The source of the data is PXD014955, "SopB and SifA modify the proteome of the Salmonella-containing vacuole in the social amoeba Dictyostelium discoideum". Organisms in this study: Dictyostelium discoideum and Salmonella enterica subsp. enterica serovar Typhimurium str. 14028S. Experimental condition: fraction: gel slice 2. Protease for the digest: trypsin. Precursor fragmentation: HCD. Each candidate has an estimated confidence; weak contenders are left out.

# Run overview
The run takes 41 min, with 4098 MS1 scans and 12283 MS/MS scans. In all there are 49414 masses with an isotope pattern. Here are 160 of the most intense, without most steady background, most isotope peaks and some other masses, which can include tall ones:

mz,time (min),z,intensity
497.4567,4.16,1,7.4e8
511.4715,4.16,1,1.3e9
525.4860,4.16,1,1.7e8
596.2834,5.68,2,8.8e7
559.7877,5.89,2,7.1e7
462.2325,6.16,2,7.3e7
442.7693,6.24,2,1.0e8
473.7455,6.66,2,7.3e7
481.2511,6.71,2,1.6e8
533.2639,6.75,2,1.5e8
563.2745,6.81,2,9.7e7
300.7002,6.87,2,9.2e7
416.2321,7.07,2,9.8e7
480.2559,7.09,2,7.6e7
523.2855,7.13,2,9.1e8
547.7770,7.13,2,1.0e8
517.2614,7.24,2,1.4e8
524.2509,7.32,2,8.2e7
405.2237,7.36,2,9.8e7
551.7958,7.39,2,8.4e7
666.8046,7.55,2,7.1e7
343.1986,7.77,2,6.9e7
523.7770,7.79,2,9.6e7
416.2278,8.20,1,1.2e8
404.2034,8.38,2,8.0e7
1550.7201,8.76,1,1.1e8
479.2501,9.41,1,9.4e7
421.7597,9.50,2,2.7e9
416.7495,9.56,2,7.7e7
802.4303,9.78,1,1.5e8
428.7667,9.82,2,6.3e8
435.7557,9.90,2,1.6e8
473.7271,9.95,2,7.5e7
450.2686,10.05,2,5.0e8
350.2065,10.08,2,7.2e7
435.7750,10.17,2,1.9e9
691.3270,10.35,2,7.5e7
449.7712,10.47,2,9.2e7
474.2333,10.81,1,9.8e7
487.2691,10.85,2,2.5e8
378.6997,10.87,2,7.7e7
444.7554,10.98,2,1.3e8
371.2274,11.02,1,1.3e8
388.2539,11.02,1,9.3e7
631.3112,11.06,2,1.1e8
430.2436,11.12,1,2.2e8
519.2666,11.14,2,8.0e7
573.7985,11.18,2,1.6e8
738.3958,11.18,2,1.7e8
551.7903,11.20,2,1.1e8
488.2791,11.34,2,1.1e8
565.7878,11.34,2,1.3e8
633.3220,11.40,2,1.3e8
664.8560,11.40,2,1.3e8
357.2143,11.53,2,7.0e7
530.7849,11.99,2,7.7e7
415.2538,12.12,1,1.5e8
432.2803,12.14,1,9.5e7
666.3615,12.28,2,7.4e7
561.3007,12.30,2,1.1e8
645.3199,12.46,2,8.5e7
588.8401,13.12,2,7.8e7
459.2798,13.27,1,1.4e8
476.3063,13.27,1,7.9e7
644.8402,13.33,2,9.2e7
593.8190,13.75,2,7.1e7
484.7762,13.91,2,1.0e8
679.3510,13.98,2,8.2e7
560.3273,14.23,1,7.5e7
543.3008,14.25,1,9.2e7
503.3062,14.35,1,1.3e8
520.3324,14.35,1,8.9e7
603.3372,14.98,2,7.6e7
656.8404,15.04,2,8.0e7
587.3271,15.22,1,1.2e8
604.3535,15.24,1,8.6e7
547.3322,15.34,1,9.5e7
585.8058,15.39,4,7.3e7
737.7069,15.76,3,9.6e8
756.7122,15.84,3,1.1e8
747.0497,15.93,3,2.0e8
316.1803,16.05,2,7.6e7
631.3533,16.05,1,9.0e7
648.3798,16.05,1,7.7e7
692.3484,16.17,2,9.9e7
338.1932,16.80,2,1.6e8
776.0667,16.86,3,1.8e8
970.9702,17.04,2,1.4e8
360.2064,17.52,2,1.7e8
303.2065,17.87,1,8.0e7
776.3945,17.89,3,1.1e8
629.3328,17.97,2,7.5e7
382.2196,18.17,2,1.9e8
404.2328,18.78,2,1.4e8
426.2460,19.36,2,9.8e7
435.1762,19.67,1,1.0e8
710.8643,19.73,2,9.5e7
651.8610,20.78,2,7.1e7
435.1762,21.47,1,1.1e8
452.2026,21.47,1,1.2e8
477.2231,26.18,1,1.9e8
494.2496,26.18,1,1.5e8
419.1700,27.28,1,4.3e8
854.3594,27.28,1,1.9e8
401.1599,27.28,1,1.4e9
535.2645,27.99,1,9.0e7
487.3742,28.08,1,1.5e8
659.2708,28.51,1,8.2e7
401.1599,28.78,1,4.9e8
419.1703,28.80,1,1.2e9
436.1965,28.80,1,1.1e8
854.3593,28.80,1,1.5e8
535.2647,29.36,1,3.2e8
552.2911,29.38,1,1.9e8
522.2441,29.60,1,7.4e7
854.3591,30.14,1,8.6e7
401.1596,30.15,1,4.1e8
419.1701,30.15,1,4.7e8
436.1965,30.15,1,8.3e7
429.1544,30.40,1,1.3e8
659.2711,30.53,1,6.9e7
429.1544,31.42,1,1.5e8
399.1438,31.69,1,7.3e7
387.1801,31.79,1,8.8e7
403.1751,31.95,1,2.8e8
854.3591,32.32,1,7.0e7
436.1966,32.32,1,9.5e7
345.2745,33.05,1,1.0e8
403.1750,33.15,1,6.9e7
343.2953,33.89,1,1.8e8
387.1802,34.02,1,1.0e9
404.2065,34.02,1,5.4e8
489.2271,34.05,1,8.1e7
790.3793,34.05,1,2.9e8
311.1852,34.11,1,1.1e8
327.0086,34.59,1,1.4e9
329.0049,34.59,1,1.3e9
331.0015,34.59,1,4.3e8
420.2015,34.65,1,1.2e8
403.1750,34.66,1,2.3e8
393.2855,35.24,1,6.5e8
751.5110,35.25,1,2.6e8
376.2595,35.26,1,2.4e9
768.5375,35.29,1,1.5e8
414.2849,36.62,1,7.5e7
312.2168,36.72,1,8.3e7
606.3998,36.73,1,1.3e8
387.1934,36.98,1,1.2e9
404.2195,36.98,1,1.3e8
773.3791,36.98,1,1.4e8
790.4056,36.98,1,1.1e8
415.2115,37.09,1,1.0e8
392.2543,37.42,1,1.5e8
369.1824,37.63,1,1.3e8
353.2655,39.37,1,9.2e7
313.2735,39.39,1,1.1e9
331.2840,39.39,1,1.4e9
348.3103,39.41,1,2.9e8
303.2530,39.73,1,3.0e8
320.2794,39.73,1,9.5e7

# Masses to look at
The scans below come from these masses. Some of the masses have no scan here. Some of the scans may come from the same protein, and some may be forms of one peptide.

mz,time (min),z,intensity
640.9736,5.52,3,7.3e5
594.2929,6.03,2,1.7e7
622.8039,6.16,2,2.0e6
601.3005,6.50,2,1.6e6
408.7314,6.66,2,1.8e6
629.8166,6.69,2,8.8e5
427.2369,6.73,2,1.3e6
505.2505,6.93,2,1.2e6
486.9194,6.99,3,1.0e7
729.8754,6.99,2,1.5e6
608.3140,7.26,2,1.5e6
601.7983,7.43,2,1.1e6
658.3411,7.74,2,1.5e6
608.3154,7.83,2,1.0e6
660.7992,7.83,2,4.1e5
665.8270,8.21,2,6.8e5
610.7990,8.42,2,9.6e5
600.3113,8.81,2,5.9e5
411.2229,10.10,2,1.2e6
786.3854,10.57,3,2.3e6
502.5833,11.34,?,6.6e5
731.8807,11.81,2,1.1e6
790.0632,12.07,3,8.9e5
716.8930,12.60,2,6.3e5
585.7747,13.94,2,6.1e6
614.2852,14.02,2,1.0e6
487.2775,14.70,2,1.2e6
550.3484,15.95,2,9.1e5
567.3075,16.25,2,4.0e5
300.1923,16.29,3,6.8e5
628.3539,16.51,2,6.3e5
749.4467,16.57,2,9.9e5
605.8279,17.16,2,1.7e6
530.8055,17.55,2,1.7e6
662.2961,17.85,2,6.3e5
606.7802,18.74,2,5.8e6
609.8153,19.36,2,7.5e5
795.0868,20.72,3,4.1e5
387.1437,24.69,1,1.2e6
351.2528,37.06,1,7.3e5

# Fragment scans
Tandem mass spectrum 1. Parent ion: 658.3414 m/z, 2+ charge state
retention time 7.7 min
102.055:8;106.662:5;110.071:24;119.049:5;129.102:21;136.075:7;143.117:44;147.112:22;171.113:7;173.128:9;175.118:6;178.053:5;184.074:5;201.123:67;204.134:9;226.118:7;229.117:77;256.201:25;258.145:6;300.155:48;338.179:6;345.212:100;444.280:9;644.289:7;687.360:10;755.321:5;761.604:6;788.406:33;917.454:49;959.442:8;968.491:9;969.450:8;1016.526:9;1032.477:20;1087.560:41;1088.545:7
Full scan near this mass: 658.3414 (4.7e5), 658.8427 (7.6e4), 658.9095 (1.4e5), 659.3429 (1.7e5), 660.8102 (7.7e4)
Best candidate: VEAVETNEVPTK, near certain, 99%
Interpreted peaks:
102.055 → E immonium
129.102 → y1-H2O+
143.117 → int. AV-CO
147.112 → y1+
171.113 → int. AV
201.123 → a2+
229.117 → b2+
300.155 → b3+
345.212 → y3+
444.280 → y4+
687.360 → y6+
788.406 → y7+
917.454 → y8+
1016.526 → y9+
1087.560 → y10+

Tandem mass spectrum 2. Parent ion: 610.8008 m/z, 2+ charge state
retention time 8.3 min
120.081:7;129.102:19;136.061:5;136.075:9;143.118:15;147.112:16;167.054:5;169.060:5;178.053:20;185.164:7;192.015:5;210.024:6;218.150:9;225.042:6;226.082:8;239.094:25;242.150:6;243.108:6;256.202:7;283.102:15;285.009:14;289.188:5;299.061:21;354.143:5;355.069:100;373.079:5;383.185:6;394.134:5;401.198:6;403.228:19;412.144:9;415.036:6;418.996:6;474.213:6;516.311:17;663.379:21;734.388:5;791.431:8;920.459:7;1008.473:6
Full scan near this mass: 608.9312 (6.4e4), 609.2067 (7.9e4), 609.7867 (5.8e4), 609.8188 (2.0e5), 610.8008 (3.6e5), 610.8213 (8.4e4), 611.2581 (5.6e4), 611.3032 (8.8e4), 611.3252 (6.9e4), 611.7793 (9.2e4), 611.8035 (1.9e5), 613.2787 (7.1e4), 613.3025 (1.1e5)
Best candidate: no confident match

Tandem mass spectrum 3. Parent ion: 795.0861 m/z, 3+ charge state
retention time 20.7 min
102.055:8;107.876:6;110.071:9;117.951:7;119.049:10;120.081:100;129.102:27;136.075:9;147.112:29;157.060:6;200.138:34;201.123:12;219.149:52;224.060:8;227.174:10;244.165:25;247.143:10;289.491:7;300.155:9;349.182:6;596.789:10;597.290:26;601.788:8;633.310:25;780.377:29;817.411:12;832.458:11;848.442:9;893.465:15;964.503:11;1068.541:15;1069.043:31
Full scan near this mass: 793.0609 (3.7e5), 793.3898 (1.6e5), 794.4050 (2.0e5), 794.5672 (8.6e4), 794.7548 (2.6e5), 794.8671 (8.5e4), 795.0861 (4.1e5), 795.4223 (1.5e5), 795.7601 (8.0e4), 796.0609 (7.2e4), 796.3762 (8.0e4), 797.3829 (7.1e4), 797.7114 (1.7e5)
Best candidate: FVTAQNRPYDLLALFTSSNPK isolated at M+1, very likely, 85%
Interpreted peaks:
120.081 → F immonium
129.102 → y1-H2O+
136.075 → Y immonium
147.112 → y1+
201.123 → int. VT
219.149 → a2+
227.174 → int. LL
244.165 → y2+
247.143 → b2+
596.789 → b10++
597.290 → b10++ iso1
633.310 → y6+
780.377 → y7+
817.411 → b7+
893.465 → y8+
964.503 → y9+
1068.541 → y19++
1069.043 → y19++ iso1

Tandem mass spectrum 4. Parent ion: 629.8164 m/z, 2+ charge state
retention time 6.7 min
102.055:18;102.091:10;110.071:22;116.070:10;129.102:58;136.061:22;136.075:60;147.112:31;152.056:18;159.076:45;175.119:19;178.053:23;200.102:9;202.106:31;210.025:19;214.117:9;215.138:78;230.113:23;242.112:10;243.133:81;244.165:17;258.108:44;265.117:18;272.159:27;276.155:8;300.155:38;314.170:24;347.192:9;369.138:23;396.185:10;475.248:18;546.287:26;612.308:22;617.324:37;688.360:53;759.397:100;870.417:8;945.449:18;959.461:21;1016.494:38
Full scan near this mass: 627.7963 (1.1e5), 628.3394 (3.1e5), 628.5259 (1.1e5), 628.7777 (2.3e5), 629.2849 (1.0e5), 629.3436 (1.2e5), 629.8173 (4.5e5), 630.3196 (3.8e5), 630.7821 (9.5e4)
Best candidate: LEAE[Carbamidomethyl]AAAAQAEK, very likely, 90%
Interpreted peaks:
102.055 → E immonium
129.102 → y1-H2O+
147.112 → y1+
200.102 → int. AQ
214.117 → int. AAA
215.138 → a2+
230.113 → int. AE[Carbamidomethyl]-CO
243.133 → b2+
258.108 → int. AE[Carbamidomethyl]
276.155 → y2+
314.170 → b3+
347.192 → y3+
475.248 → y4+
546.287 → y5+
617.324 → y6+
688.360 → y7+
759.397 → y8+
945.449 → y9+
1016.494 → y10+

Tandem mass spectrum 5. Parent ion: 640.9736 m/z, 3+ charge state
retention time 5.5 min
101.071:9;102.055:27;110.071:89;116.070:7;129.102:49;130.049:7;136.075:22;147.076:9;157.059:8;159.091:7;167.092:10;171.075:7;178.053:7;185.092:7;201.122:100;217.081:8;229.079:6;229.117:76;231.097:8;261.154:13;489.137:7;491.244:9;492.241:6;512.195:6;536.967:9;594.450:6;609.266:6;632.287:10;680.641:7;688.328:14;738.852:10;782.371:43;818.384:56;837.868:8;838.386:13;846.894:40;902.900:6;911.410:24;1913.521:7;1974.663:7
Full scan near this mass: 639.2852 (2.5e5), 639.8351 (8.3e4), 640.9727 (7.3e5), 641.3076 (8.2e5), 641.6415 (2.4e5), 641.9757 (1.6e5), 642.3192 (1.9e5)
Best candidate: VEESTTEQAKPTETENK, near certain, 99%
Interpreted peaks:
101.071 → Q immonium
102.055 → E immonium
129.102 → y1-H2O+
201.122 → a2+
217.081 → int. ES
229.117 → b2+
231.097 → int. TE
261.154 → y2+
491.244 → y4+
688.328 → y12++
738.852 → y13++
782.371 → y14++
818.384 → y7+
838.386 → y15-NH3++
846.894 → y15++
902.900 → y16-NH3++
911.410 → y16++

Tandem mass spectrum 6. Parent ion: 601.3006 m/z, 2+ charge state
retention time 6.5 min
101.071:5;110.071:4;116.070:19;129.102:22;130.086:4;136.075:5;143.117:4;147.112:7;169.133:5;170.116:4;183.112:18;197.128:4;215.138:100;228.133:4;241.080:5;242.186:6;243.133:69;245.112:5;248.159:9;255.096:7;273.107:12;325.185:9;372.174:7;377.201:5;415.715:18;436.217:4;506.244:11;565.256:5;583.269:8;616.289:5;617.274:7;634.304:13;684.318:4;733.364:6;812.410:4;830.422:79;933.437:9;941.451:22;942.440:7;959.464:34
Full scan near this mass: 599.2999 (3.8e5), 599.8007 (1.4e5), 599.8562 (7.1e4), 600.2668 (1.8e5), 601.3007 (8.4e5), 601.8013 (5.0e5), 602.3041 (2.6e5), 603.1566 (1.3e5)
Best candidate: VE[Methyl]EPVQEETK, very likely, 90%
Interpreted peaks:
101.071 → Q immonium
129.102 → y1-H2O+
130.086 → y1-NH3+
147.112 → y1+
169.133 → int. PV-CO
197.128 → int. PV
215.138 → a2+
228.133 → int. VQ
243.133 → b2+
245.112 → int. E[Methyl]E-CO
248.159 → y2+
255.096 → int. E[Methyl]E-H2O
273.107 → int. E[Methyl]E
325.185 → int. PVQ
372.174 → b3+
377.201 → y3+
415.715 → y7++
506.244 → y4+
583.269 → int. PVQEE
616.289 → y5-H2O+
617.274 → y5-NH3+
634.304 → y5+
684.318 → int. PVQEET
733.364 → y6+
812.410 → y7-H2O+
830.422 → y7+
941.451 → y8-H2O+
942.440 → y8-NH3+
959.464 → y8+

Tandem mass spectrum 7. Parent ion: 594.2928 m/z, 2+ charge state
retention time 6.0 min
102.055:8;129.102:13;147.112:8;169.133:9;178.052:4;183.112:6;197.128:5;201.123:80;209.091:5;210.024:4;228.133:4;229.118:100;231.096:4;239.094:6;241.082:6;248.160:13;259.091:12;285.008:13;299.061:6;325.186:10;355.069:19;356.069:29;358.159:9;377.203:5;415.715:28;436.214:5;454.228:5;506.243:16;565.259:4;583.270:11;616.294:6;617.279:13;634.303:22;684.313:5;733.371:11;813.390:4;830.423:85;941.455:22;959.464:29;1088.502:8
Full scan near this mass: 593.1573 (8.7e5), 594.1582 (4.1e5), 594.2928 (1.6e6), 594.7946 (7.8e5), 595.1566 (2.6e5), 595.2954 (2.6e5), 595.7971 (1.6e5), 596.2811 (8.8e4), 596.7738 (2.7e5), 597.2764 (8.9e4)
Relative to scan 6, this peptide measures about 14.02 Da lighter. Shared peaks include scan 6's y2+, y3+, y4+, y5+, y6+, y7+, y7++ and y8+. Moved by the same mass: scan 6's b2+ to 229.118, b3+ to 358.159.
Best candidate: VEEPVQEETK, near certain, 99%
Interpreted peaks:
102.055 → E immonium
129.102 → y1-H2O+
147.112 → y1+
169.133 → int. PV-CO
197.128 → int. PV
201.123 → a2+
228.133 → int. VQ
229.118 → b2+
231.096 → int. ET
241.082 → int. EE-H2O
248.160 → y2+
259.091 → int. EE
325.186 → int. PVQ
358.159 → b3+
377.203 → y3+
415.715 → y7++
454.228 → int. EPVQ
506.243 → y4+
583.270 → int. PVQEE
616.294 → y5-H2O+
617.279 → y5-NH3+
634.303 → y5+
684.313 → int. PVQEET
733.371 → y6+
813.390 → y7-NH3+
830.423 → y7+
941.455 → y8-H2O+
959.464 → y8+
1088.502 → y9+

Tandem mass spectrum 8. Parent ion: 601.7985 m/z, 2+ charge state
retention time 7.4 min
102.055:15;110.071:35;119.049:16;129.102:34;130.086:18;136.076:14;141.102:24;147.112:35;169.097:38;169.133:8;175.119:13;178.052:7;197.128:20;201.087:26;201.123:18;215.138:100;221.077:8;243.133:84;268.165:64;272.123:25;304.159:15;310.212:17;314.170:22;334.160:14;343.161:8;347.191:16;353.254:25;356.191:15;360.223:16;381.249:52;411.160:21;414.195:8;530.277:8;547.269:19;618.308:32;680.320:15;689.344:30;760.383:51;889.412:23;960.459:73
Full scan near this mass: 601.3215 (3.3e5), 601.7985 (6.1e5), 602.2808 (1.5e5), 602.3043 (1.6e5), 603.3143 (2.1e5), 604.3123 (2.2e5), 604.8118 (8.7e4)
Relative to scan 4, this peptide measures about 56.04 Da lighter. Recurring here: scan 4's b2+, b3+, y1+ and y3+. Moved by the same mass: that scan's y10+ to 960.459.
Best candidate: LEAEAAAAQ[Deamidated]AEK, near certain, 98%
Interpreted peaks:
102.055 → E immonium
129.102 → y1-H2O+
130.086 → y1-NH3+
147.112 → y1+
201.087 → int. EA
215.138 → a2+
243.133 → b2+
272.123 → int. AEA
314.170 → b3+
343.161 → int. AEAA
347.191 → y3+
547.269 → y5+
618.308 → y6+
689.344 → y7+
760.383 → y8+
960.459 → y10+

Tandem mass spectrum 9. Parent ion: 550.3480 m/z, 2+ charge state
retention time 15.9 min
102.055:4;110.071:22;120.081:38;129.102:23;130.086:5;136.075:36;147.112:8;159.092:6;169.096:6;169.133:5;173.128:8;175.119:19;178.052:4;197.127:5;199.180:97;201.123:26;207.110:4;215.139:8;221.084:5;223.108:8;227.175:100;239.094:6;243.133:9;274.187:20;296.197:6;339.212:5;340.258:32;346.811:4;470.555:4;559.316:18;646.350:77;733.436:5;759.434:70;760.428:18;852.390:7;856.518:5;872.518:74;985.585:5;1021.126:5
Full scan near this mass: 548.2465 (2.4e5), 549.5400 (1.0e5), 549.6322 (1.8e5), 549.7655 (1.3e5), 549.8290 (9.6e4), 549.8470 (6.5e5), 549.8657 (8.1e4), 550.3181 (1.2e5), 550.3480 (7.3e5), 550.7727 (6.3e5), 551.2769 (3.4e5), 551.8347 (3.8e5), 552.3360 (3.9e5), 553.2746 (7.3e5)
Best candidate: ILLISGVEVR isolated at M+1, near certain, 99%
Interpreted peaks:
102.055 → E immonium
173.128 → int. IS-CO
175.119 → y1+
199.180 → a2+
201.123 → int. IS
227.175 → b2+
274.187 → y2+
340.258 → b3+
559.316 → y5+
646.350 → y6+
759.434 → y7+
872.518 → y8+

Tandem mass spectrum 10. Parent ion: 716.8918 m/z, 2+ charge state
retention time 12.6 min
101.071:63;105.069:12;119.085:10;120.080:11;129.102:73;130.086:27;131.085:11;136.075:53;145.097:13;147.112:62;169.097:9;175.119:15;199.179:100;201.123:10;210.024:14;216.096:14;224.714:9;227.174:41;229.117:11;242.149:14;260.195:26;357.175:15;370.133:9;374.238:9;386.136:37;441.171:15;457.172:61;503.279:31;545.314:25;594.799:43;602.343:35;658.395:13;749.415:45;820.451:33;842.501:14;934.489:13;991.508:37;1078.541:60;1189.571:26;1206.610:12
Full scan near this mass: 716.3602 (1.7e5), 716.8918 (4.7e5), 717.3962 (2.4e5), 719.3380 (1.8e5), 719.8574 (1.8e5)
Best candidate: LLQSGNAFVEQVK, near certain, 99%
Interpreted peaks:
101.071 → Q immonium
120.080 → F immonium
129.102 → y1-H2O+
130.086 → y1-NH3+
147.112 → y1+
199.179 → a2+
201.123 → int. VE-CO
216.096 → int. QS
227.174 → b2+
229.117 → int. VE
242.149 → int. LQ
357.175 → int. VEQ
374.238 → y3+
503.279 → y4+
594.799 → y11-H2O++
602.343 → y5+
749.415 → y6+
820.451 → y7+
934.489 → y8+
991.508 → y9+
1078.541 → y10+
1189.571 → y11-NH3+
1206.610 → y11+

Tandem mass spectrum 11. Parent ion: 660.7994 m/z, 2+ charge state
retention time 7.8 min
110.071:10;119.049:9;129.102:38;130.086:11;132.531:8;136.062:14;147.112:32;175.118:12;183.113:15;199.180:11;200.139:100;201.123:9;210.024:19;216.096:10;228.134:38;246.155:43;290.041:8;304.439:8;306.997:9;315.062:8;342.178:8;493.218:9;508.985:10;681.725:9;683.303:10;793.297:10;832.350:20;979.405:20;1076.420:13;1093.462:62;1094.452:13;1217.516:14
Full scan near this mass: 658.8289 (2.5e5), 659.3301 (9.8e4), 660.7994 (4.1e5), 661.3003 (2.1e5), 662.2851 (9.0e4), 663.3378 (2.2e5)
Best candidate: NLNFNNNEDAR, very likely, 90%
Interpreted peaks:
175.118 → y1+
200.139 → a2+
228.134 → b2+
246.155 → y2+
342.178 → b3+
832.350 → y7+
1093.462 → y9+

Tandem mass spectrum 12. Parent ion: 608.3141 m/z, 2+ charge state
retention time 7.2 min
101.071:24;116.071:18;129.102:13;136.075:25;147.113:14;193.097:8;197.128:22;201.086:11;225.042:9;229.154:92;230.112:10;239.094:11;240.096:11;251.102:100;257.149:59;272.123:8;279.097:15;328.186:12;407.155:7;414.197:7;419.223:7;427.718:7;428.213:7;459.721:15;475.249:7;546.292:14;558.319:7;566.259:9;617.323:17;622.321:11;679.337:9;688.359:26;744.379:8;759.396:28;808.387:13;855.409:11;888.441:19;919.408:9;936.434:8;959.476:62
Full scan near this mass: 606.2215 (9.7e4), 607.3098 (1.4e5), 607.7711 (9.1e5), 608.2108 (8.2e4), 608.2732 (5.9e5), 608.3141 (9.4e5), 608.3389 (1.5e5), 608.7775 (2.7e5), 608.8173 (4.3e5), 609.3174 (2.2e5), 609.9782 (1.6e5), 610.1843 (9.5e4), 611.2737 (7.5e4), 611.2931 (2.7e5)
Compared with scan 4, the neutral mass is about 43.00 Da lighter. Recurring here: that scan's y1+, y4+, y5+, y6+, y7+ and y8+.
Best candidate: LE[Methyl]AEAAAAQAEK, very likely, 90%
Interpreted peaks:
101.071 → Q immonium
129.102 → y1-H2O+
147.113 → y1+
201.086 → int. AE
229.154 → a2+
257.149 → b2+
272.123 → int. AEA
328.186 → b3+
475.249 → y4+
546.292 → y5+
617.323 → y6+
688.359 → y7+
759.396 → y8+
888.441 → y9+
959.476 → y10+

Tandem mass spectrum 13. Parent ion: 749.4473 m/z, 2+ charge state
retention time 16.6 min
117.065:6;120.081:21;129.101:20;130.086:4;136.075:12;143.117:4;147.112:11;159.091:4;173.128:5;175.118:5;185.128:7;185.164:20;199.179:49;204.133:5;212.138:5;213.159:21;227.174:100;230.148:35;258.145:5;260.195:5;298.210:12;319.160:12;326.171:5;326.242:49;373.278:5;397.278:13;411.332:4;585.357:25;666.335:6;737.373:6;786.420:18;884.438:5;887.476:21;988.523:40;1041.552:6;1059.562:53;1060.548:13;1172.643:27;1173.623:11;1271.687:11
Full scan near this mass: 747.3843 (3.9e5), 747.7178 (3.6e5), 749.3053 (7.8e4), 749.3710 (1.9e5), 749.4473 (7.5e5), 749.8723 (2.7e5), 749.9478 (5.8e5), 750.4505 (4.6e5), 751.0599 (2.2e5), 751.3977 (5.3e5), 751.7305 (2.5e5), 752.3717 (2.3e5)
Best candidate: LLVIATTSNPDILK, near certain, 99%
Interpreted peaks:
129.101 → y1-H2O+
130.086 → y1-NH3+
147.112 → y1+
185.128 → int. IA
185.164 → int. LV-CO
199.179 → a2+
213.159 → int. LV
227.174 → b2+
260.195 → y2+
326.171 → int. PDI
326.242 → b3+
373.278 → y3+
397.278 → int. LVIA
585.357 → y5+
887.476 → y8+
988.523 → y9+
1041.552 → y10-H2O+
1059.562 → y10+
1172.643 → y11+

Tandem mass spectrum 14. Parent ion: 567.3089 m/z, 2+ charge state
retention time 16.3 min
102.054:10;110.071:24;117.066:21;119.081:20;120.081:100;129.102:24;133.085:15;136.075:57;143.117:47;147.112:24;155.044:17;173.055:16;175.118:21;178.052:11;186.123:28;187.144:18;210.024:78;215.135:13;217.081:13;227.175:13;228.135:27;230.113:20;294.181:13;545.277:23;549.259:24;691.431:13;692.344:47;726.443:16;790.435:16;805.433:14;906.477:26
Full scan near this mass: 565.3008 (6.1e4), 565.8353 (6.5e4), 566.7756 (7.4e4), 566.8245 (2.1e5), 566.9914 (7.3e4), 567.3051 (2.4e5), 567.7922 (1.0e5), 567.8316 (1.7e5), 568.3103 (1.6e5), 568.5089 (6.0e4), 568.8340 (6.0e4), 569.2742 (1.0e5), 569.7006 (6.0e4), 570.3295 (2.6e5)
Best candidate: LNTIFWSPR, near certain, 99%
Interpreted peaks:
120.081 → F immonium
175.118 → y1+
228.135 → b2+
545.277 → y4+
692.344 → y5+
805.433 → y6+
906.477 → y7+

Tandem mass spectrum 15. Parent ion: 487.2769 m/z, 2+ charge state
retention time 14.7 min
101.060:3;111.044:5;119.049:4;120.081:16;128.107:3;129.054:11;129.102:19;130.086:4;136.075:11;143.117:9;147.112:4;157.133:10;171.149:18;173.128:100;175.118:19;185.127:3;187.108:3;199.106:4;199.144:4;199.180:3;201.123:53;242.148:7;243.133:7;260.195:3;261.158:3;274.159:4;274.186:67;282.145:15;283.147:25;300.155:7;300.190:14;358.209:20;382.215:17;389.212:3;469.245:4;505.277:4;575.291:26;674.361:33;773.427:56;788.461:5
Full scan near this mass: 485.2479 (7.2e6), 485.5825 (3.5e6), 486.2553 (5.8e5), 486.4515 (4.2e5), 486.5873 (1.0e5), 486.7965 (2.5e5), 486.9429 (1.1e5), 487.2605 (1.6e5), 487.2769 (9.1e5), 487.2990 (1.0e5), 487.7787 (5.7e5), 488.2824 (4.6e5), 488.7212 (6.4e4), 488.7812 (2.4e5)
Best candidate: SIVVWDVR, near certain, 99%
Interpreted peaks:
171.149 → int. VV-CO
173.128 → a2+
175.118 → y1+
199.144 → int. VV
201.123 → b2+
274.186 → y2+
300.190 → b3+
389.212 → y3+
575.291 → y4+
674.361 → y5+
773.427 → y6+

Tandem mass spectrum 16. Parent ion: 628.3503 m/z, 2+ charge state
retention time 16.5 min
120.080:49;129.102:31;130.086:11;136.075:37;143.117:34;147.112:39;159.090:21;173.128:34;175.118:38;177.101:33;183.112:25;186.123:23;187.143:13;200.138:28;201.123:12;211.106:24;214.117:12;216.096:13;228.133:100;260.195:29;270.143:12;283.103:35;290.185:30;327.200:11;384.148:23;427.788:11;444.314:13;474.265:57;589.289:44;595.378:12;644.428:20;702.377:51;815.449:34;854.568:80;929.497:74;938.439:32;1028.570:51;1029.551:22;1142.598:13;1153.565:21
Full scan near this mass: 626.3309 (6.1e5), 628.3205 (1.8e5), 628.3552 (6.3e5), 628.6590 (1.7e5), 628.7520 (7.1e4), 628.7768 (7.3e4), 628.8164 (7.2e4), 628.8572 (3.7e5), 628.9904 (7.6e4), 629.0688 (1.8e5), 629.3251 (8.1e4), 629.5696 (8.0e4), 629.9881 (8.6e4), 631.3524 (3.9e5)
Best candidate: INVNLIDLGER, very likely, 90%
Interpreted peaks:
175.118 → y1+
186.123 → int. NV-CO
200.138 → a2+
211.106 → b2-NH3+
214.117 → int. NV
228.133 → b2+
327.200 → b3+
474.265 → y4+
589.289 → y5+
702.377 → y6+
815.449 → y7+
929.497 → y8+
1028.570 → y9+
1142.598 → y10+

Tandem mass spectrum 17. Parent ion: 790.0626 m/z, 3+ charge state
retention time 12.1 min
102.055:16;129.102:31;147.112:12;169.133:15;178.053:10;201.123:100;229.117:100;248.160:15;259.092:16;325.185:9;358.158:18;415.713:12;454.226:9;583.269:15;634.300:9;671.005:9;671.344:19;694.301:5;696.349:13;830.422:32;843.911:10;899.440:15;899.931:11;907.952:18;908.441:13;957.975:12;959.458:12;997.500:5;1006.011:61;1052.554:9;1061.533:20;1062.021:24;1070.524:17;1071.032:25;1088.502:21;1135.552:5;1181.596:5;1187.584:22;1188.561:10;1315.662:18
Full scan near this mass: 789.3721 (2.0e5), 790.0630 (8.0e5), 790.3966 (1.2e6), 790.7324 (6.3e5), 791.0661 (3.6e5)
Against scan 7, this peptide measures about 1180.59 Da heavier. Shared peaks include that scan's b3+, y1+, y2+, y5+, y7+, y7++, y8+ and y9+.
Best candidate: VEEPVQEEIKVEEPVQEETK, near certain, 99%
Interpreted peaks:
102.055 → E immonium
129.102 → y1-H2O+
147.112 → y1+
201.123 → a2+
229.117 → b2+
248.160 → y2+
259.092 → int. EE
325.185 → int. PVQ
358.158 → b3+
415.713 → y7++
454.226 → int. EPVQ
583.269 → int. PVQEE
634.300 → y5+
671.005 → y17+++
671.344 → y17+++ iso1
696.349 → b12-H2O++
830.422 → y7+
843.911 → y14++
899.440 → y15-NH3++
907.952 → y15++
959.458 → y8+
997.500 → y17-NH3++
1006.011 → y17++
1061.533 → y18-H2O++
1062.021 → y18-NH3++
1070.524 → y18++
1071.032 → y18++ iso1
1088.502 → y9+
1181.596 → b10+
1187.584 → y10+
1315.662 → y11+

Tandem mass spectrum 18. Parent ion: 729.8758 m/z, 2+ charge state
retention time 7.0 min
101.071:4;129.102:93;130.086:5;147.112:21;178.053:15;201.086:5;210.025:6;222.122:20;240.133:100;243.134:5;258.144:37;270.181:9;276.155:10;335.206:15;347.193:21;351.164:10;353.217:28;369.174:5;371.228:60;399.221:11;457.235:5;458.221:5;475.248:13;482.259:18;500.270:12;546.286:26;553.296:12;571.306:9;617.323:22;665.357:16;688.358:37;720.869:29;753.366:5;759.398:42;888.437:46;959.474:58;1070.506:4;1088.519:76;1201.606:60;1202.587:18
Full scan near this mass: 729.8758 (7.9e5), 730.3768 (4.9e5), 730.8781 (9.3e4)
Compared with scan 4, the neutral mass is about 200.12 Da heavier. The peaks in common include scan 4's y1+, y2+, y3+, y4+, y5+, y6+, y7+ and y8+.
Best candidate: EKLEAEAAAAQAEK, near certain, 99%
Interpreted peaks:
101.071 → Q immonium
129.102 → y1-H2O+
130.086 → y1-NH3+
147.112 → y1+
201.086 → int. EA
240.133 → b2-H2O+
243.134 → int. LE
258.144 → b2+
276.155 → y2+
347.193 → y3+
353.217 → b3-H2O+
371.228 → b3+
457.235 → b9++
458.221 → y4-NH3+
475.248 → y4+
482.259 → b4-H2O+
500.270 → b4+
546.286 → y5+
553.296 → b5-H2O+
571.306 → b5+
617.323 → y6+
665.357 → y13++
688.358 → y7+
720.869 → prec-H2O++
759.398 → y8+
888.437 → y9+
959.474 → y10+
1070.506 → y11-H2O+
1088.519 → y11+
1201.606 → y12+

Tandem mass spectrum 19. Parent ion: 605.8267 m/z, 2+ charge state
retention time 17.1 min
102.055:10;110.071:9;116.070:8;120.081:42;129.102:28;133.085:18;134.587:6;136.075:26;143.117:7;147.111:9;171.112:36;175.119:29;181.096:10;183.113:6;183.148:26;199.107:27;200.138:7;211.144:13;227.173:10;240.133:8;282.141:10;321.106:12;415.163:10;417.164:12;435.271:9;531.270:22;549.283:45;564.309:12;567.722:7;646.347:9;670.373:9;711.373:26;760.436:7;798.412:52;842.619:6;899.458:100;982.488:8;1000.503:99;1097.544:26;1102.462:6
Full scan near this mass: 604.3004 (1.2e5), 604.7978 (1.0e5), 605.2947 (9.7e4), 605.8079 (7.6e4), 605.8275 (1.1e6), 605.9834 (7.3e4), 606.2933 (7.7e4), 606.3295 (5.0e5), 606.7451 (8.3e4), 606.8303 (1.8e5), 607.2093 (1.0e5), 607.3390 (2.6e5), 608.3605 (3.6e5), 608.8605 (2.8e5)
Best candidate: IPTTSFELFR, near certain, 99%
Interpreted peaks:
102.055 → E immonium
120.081 → F immonium
171.112 → int. PT-CO
175.119 → y1+
181.096 → int. PT-H2O
183.148 → a2+
199.107 → int. PT
211.144 → b2+
435.271 → y3+
549.283 → y9++
564.309 → y4+
711.373 → y5+
798.412 → y6+
899.458 → y7+
982.488 → y8-H2O+
1000.503 → y8+
1097.544 → y9+

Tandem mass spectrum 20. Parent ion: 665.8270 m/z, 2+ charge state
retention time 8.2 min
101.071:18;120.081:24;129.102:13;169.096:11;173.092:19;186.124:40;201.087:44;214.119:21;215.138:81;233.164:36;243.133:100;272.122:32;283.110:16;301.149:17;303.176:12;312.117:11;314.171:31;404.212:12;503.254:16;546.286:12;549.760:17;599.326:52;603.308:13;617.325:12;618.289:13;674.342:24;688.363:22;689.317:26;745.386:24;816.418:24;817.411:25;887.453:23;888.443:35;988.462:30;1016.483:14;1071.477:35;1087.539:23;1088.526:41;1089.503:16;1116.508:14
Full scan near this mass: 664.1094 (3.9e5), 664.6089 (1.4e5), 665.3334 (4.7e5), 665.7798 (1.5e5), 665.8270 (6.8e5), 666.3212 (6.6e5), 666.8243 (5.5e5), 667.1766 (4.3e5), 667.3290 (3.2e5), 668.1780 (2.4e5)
Best candidate: LEAEAEAAAQAEK, near certain, 99%
Interpreted peaks:
101.071 → Q immonium
129.102 → y1-H2O+
173.092 → int. EA-CO
201.087 → int. EA
214.119 → int. AAA
215.138 → a2+
243.133 → b2+
272.122 → int. AEA
314.171 → b3+
546.286 → y5+
617.325 → y6+
688.363 → y7+
817.411 → y8+
888.443 → y9+
1088.526 → y11+

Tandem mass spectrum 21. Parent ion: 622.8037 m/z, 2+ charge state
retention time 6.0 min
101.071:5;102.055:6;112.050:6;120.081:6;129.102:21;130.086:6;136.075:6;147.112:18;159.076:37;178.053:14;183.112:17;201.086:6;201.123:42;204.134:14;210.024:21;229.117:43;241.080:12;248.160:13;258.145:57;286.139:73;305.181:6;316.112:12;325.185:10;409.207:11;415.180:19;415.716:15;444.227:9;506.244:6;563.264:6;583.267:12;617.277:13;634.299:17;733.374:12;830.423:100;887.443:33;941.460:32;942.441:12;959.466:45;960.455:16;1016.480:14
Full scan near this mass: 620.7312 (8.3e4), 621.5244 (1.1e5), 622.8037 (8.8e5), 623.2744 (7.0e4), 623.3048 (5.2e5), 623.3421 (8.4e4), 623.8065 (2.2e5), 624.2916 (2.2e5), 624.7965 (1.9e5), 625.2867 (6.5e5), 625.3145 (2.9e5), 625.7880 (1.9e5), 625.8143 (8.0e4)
Against scan 7, the neutral mass is about 57.02 Da heavier. Recurring here: that scan's y1+, y2+, y4+, y5+, y6+, y7+, y7++ and y8+. Shifted by that mass: that scan's b2+ to 286.139, b3+ to 415.180.
Best candidate: VE[Carbamidomethyl]EPVQEETK, toss-up, 60% / [Carbamidomethyl]-VEEPVQEETK, long shot, 15%
Localization is not certain.
Interpreted peaks for the leading candidate:
101.071 → Q immonium
102.055 → E immonium
129.102 → y1-H2O+
130.086 → y1-NH3+
147.112 → y1+
248.160 → y2+
258.145 → a2+
286.139 → b2+
316.112 → int. E[Carbamidomethyl]E
325.185 → int. PVQ
415.180 → b3+
415.716 → y7++
506.244 → y4+
583.267 → int. PVQEE
617.277 → y5-NH3+
634.299 → y5+
733.374 → y6+
830.423 → y7+
941.460 → y8-H2O+
942.441 → y8-NH3+
959.466 → y8+

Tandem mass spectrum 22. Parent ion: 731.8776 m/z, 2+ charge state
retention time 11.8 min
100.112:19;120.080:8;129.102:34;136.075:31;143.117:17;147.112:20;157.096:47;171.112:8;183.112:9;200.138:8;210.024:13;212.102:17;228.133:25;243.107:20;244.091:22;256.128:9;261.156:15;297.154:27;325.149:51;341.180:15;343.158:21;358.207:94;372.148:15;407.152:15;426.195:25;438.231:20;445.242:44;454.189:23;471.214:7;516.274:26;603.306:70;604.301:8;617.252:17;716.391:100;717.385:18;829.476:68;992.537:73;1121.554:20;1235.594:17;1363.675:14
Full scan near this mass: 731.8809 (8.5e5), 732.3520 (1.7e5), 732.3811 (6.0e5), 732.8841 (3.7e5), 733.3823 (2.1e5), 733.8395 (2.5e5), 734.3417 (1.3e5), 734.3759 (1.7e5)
Best candidate: VGANEYILSASPNK, near certain, 99%
Interpreted peaks:
129.102 → a2+
136.075 → Y immonium
147.112 → y1+
157.096 → b2+
200.138 → a3+
212.102 → int. PN
228.133 → b3+
243.107 → int. GAN
244.091 → int. NE
256.128 → int. ASP
261.156 → y2+
325.149 → b4-NH3+
341.180 → y3-NH3+
343.158 → int. SASP
358.207 → y3+
372.148 → int. GANE
407.152 → int. NEY
445.242 → y4+
454.189 → b5-NH3+
471.214 → b5+
516.274 → y5+
603.306 → y6+
617.252 → b6-NH3+
716.391 → y7+
829.476 → y8+
992.537 → y9+
1363.675 → y13+

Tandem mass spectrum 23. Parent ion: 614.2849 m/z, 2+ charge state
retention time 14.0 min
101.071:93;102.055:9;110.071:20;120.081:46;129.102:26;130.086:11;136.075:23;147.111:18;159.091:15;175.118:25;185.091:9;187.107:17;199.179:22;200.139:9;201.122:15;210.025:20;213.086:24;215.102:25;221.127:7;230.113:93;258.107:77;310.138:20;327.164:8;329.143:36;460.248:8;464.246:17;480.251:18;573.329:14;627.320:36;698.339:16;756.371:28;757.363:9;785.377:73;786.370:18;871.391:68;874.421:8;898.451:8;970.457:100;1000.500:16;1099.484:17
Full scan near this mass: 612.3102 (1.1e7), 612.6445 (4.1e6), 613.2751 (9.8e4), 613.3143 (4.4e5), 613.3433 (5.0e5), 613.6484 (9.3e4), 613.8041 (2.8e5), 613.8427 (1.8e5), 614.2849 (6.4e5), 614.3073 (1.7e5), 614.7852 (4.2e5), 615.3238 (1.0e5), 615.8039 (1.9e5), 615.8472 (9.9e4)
Best candidate: [Carbamidomethyl]-AEVDEFSAFR, toss-up, 45% / AE[Carbamidomethyl]VDEFSAFR, toss-up, 40%
Localization is not certain.
Interpreted peaks for the leading candidate:
101.071 → a1+
102.055 → E immonium
120.081 → F immonium
175.118 → y1+
187.107 → int. VD-CO
215.102 → int. VD
230.113 → a2+
258.107 → b2+
480.251 → y4+
627.320 → y5+
756.371 → y6+
871.391 → y7+
970.457 → y8+
1099.484 → y9+

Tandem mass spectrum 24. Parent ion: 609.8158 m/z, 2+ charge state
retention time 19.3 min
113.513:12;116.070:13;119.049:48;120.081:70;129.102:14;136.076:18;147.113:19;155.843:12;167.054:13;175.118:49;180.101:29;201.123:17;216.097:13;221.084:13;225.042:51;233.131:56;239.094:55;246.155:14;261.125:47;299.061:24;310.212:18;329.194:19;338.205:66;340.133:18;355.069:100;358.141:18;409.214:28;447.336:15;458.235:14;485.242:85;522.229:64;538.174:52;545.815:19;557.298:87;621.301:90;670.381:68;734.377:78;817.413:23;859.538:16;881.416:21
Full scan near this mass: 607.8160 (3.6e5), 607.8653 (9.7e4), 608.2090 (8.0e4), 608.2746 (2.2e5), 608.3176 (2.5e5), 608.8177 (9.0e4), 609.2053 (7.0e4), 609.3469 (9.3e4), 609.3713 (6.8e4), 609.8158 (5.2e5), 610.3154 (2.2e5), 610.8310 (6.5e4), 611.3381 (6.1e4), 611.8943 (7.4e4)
Best candidate: [Gln->pyro-Glu]-QIIM[Oxidation]IVEM[Oxidation]AR, near certain, 99%
Interpreted peaks:
175.118 → y1+
246.155 → y2+
310.212 → a3+
329.194 → y3-CH4SO+
338.205 → b3+
458.235 → y4-CH4SO+
485.242 → b4+
522.229 → y4+
557.298 → y5-CH4SO+
621.301 → y5+
670.381 → y6-CH4SO+
734.377 → y6+
817.413 → y7-CH4SO+
881.416 → y7+

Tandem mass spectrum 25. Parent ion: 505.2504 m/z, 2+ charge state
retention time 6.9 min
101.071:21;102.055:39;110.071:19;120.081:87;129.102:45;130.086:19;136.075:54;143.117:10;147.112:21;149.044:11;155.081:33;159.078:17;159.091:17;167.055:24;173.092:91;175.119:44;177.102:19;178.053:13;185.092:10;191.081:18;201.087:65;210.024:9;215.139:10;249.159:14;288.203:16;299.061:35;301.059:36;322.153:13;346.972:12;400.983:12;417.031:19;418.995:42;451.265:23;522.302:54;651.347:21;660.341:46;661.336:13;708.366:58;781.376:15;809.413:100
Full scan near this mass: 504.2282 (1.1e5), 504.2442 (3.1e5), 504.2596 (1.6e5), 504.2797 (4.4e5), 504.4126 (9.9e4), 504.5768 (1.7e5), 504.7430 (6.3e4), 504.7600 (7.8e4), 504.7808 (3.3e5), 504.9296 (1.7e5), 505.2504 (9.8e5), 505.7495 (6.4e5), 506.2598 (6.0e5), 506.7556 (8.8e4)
Best candidate: AETGEAYIR, near certain, 99%
Interpreted peaks:
102.055 → E immonium
136.075 → Y immonium
173.092 → a2+
175.119 → y1+
201.087 → b2+
288.203 → y2+
451.265 → y3+
522.302 → y4+
651.347 → y5+
708.366 → y6+
809.413 → y7+

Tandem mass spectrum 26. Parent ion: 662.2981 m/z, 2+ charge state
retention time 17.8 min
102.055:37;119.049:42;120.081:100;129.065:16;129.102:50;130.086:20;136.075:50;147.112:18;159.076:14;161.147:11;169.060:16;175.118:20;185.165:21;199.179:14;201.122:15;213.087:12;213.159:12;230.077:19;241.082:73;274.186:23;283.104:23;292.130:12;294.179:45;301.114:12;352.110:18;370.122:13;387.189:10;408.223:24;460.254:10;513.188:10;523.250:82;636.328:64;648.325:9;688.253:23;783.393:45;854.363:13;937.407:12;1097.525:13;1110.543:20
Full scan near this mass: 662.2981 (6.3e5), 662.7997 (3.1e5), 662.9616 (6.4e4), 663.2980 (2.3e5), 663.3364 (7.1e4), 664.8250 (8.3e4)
Best candidate: [Gln->pyro-Glu]-QEEGNFIDNFK, near certain, 99%
Interpreted peaks:
102.055 → E immonium
120.081 → F immonium
129.102 → y1-H2O+
130.086 → y1-NH3+
147.112 → y1+
213.087 → a2+
230.077 → int. DN
241.082 → b2+
283.104 → int. EGN-H2O
294.179 → y2+
301.114 → int. EGN
352.110 → b3-H2O+
370.122 → b3+
408.223 → y3+
523.250 → y4+
636.328 → y5+
688.253 → b6+
783.393 → y6+

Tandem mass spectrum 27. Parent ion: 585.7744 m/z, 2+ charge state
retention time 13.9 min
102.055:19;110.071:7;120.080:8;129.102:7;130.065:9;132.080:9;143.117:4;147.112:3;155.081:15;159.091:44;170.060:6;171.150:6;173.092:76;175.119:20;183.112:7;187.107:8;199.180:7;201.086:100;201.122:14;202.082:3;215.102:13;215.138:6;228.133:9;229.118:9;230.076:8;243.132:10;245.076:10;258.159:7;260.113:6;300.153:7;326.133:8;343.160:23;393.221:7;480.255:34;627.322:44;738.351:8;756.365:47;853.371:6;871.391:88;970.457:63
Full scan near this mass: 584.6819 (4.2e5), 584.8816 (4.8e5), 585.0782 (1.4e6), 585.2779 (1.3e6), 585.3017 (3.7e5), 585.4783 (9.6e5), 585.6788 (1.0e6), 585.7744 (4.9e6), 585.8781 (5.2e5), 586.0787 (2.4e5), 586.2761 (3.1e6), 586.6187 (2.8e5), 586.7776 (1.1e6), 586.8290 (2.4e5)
Best candidate: AEVDEFSAFR, near certain, 99%
Interpreted peaks:
102.055 → E immonium
120.080 → F immonium
173.092 → a2+
175.119 → y1+
187.107 → int. VD-CO
201.086 → b2+
201.122 → int. EV-CO
215.102 → int. VD
229.118 → int. EV
245.076 → int. DE
300.153 → b3+
393.221 → y3+
480.255 → y4+
627.322 → y5+
738.351 → y6-H2O+
756.365 → y6+
871.391 → y7+
970.457 → y8+

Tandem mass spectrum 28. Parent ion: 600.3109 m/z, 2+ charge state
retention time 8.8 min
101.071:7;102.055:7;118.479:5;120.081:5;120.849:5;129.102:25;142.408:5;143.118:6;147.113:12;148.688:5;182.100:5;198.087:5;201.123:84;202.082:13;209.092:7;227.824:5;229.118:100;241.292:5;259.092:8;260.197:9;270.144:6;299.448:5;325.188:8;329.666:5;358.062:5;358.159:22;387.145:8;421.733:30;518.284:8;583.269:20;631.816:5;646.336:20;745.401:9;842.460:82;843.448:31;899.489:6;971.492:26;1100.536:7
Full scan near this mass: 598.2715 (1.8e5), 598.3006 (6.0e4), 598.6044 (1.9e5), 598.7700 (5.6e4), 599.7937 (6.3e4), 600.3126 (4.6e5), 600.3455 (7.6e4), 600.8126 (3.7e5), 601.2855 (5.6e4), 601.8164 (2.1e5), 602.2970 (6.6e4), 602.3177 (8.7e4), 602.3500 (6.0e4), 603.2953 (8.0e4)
Relative to scan 17, the neutral mass is about 1168.56 Da lighter. Recurring here: that scan's b2+, b3+ and y1+. Moved by the same mass, divided by the ion's charge: that scan's y17++ to 421.733 (y7++ here).
Best candidate: VEEPVQEEIK, near certain, 99%
Interpreted peaks:
101.071 → Q immonium
102.055 → E immonium
129.102 → y1-H2O+
147.113 → y1+
201.123 → a2+
229.118 → b2+
259.092 → int. EE
260.197 → y2+
325.188 → int. PVQ
358.159 → b3+
421.733 → y7++
518.284 → y4+
583.269 → int. PVQEE
646.336 → y5+
745.401 → y6+
842.460 → y7+
971.492 → y8+
1100.536 → y9+

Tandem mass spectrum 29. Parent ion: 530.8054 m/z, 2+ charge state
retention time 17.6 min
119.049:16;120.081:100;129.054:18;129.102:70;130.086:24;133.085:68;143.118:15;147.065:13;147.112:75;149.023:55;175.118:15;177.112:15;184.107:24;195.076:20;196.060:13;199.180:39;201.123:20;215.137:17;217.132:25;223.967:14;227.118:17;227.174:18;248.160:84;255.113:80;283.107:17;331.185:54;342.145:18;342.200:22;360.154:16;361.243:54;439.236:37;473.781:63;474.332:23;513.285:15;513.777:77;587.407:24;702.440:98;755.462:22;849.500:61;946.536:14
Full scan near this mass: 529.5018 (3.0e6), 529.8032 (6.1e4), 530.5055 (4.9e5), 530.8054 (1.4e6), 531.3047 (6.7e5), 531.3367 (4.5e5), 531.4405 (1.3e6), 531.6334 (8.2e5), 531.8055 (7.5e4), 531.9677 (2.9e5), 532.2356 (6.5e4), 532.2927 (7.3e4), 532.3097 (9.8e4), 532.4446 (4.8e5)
Best candidate: NPFDIILTK, near certain, 99%
Interpreted peaks:
120.081 → F immonium
129.102 → y1-H2O+
130.086 → y1-NH3+
147.112 → y1+
184.107 → a2+
195.076 → b2-NH3+
199.180 → int. II-CO
215.137 → int. LT
227.174 → int. II
248.160 → y2+
342.145 → b3-NH3+
342.200 → int. DII
360.154 → int. PFD
361.243 → y3+
473.781 → y8++
474.332 → y4+
587.407 → y5+
702.440 → y6+
849.500 → y7+

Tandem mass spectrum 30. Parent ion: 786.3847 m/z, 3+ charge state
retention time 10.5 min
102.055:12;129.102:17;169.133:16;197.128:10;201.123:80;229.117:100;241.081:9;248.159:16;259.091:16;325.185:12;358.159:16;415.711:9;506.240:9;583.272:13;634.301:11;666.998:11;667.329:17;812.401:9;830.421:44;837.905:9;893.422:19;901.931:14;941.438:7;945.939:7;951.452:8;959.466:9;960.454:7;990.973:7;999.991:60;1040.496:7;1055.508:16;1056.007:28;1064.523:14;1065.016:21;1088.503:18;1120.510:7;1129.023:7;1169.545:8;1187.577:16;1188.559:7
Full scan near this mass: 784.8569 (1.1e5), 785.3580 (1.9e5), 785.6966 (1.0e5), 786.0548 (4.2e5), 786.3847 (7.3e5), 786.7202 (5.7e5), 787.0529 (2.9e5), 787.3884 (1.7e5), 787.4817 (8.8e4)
Best candidate: VEEPVQEETKVEEPVQEETK isolated at M+1, near certain, 99%
Interpreted peaks:
102.055 → E immonium
129.102 → y1-H2O+
169.133 → int. PV-CO
197.128 → int. PV
201.123 → a2+
229.117 → b2+
241.081 → int. EE-H2O
248.159 → y2+
259.091 → int. EE
325.185 → int. PVQ
358.159 → b3+
415.711 → y7++
506.240 → y4+
583.272 → int. PVQEE
634.301 → y5+
666.998 → y17+++
667.329 → y17+++ iso1
812.401 → b14++
830.421 → y7+
837.905 → y14++
893.422 → y15-NH3++
901.931 → y15++
941.438 → y8-H2O+
951.452 → y16++
959.466 → y8+
990.973 → y17-H2O++
999.991 → y17++
1055.508 → y18-H2O++
1056.007 → y18-NH3++
1064.523 → y18++
1065.016 → y18++ iso1
1088.503 → y9+
1120.510 → y19-NH3++
1129.023 → y19++
1169.545 → b10+
1187.577 → y10+

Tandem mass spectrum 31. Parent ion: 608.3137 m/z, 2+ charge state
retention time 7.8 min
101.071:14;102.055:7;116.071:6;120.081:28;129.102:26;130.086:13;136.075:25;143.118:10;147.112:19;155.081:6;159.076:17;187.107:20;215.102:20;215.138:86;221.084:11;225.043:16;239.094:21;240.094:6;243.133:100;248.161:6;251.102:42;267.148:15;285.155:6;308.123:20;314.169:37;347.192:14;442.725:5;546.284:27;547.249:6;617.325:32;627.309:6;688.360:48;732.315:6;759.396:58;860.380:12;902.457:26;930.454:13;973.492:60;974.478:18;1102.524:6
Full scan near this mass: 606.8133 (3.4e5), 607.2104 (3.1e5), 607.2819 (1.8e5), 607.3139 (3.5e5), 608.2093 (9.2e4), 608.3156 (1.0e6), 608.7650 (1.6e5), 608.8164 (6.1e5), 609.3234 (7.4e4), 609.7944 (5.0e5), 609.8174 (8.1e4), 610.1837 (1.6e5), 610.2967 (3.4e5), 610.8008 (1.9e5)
Same precursor as scan 12. A modification may sit on another residue here, which would move the fragments between the two sites. The peaks in common include that scan's y1+, y5+, y6+, y7+ and y8+.
Best candidate: LEAE[Methyl]AAAAQAEK, very likely, 90%
Interpreted peaks:
101.071 → Q immonium
102.055 → E immonium
129.102 → y1-H2O+
130.086 → y1-NH3+
147.112 → y1+
187.107 → int. AE[Methyl]-CO
215.102 → int. AE[Methyl]
215.138 → a2+
243.133 → b2+
285.155 → int. AAAA
314.169 → b3+
347.192 → y3+
442.725 → y9-H2O++
546.284 → y5+
617.325 → y6+
688.360 → y7+
759.396 → y8+
902.457 → y9+
973.492 → y10+
1102.524 → y11+

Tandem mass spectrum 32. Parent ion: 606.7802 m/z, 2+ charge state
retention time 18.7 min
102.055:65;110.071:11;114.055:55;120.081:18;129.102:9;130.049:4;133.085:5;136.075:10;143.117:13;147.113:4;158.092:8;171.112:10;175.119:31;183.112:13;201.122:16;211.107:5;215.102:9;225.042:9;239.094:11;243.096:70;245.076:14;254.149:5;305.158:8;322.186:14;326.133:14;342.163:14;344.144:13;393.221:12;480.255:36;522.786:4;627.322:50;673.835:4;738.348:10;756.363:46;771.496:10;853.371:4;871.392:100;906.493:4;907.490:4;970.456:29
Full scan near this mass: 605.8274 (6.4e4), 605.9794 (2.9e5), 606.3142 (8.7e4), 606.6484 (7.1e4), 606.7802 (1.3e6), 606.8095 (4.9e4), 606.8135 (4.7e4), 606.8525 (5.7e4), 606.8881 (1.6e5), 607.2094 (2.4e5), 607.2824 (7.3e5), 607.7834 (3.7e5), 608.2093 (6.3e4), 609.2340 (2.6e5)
Compared with scan 27, this peptide measures about 42.01 Da heavier. The peaks in common include scan 27's y1+, y3+, y4+, y5+, y6+, y7+ and y8+. Shifted by that mass: scan 27's b2+ to 243.096, b3+ to 342.163.
Best candidate: [Acetyl]-AEVDEFSAFR, near certain, 99%
Interpreted peaks:
102.055 → E immonium
114.055 → b1+
120.081 → F immonium
158.092 → y1-NH3+
175.119 → y1+
215.102 → a2+
243.096 → b2+
245.076 → int. DE
305.158 → y2-NH3+
322.186 → y2+
326.133 → int. EVD-H2O
342.163 → b3+
344.144 → int. EVD
393.221 → y3+
480.255 → y4+
627.322 → y5+
738.348 → y6-H2O+
756.363 → y6+
853.371 → y7-H2O+
871.392 → y7+
970.456 → y8+

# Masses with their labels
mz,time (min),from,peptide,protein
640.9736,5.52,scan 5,VEESTTEQAKPTETENK,DDB_G0269086
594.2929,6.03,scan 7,VEEPVQEETK,DDB_G0269086
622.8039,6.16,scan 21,VE[Carbamidomethyl]EPVQEETK (uncertain),"DDB_G0269086, if the peptide is right"
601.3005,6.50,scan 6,VE[Methyl]EPVQEETK,DDB_G0269086
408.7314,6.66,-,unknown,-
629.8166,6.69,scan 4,LEAE[Carbamidomethyl]AAAAQAEK,DDB_G0269086
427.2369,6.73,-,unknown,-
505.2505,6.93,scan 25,AETGEAYIR,snd1
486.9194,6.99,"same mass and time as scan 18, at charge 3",EKLEAEAAAAQAEK,DDB_G0269086
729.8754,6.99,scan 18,EKLEAEAAAAQAEK,DDB_G0269086
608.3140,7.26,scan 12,LE[Methyl]AEAAAAQAEK,DDB_G0269086
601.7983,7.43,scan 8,LEAEAAAAQ[Deamidated]AEK,DDB_G0269086
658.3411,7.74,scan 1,VEAVETNEVPTK,nsfA
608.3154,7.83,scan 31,LEAE[Methyl]AAAAQAEK,DDB_G0269086
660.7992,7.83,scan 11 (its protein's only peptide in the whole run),NLNFNNNEDAR,pikB (rests on one peptide)
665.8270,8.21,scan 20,LEAEAEAAAQAEK,DDB_G0269086
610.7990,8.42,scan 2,unknown,-
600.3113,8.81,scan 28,VEEPVQEEIK,DDB_G0269086
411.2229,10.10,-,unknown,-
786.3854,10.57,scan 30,VEEPVQEETKVEEPVQEETK isolated at M+1,DDB_G0269086
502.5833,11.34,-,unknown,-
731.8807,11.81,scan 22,VGANEYILSASPNK,nsfA
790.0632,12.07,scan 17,VEEPVQEEIKVEEPVQEETK,DDB_G0269086
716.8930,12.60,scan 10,LLQSGNAFVEQVK,nsfA
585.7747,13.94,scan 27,AEVDEFSAFR,ssr3
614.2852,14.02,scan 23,[Carbamidomethyl]-AEVDEFSAFR (site uncertain),ssr3
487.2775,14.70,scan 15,SIVVWDVR,eif3B
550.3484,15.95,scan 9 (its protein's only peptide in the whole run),ILLISGVEVR isolated at M+1,roco4 (rests on one peptide)
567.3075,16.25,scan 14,LNTIFWSPR,eif3B
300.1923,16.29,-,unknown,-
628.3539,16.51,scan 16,INVNLIDLGER,snd1
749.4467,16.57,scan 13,LLVIATTSNPDILK,nsfA
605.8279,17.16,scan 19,IPTTSFELFR,eif3B
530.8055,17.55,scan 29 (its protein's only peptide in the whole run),NPFDIILTK,lmbrd1 (rests on one peptide)
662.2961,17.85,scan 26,[Gln->pyro-Glu]-QEEGNFIDNFK,nsfA
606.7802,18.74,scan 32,[Acetyl]-AEVDEFSAFR,ssr3
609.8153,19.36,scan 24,[Gln->pyro-Glu]-QIIM[Oxidation]IVEM[Oxidation]AR,nsfA
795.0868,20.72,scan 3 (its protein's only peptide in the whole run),FVTAQNRPYDLLALFTSSNPK isolated at M+1,ost3 (rests on one peptide)
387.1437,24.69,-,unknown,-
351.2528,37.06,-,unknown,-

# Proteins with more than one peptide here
- Scans 1, 10, 13, 22, 24 and 26: 6 peptides of Vesicle-fusing ATPase (nsfA, Q75JI3). These scans cover residues 59-72, 165-176, 519-531, 642-655 and 707-727 of its 738 residues.
- Scans 4, 5, 6, 7, 8, 12, 17, 18, 20, 28, 30 and 31: 8 peptides of Uncharacterized abhydrolase domain-containing protein DDB_G0269086 (DDB_G0269086, Q55EQ3). These scans cover residues 611-624, 657-669, 800-839 and 870-886 of its 937 residues. Scan 21 may belong here too.
- Scans 14, 15 and 19: 3 peptides of Eukaryotic translation initiation factor 3 subunit B (eif3B, Q54QW1). These scans cover residues 255-262, 399-408 and 471-479 of its 670 residues.
- Scans 16 and 25: 2 peptides of RING finger protein 17 (snd1, Q54WH0). These scans cover residues 684-692 and 761-771 of its 921 residues.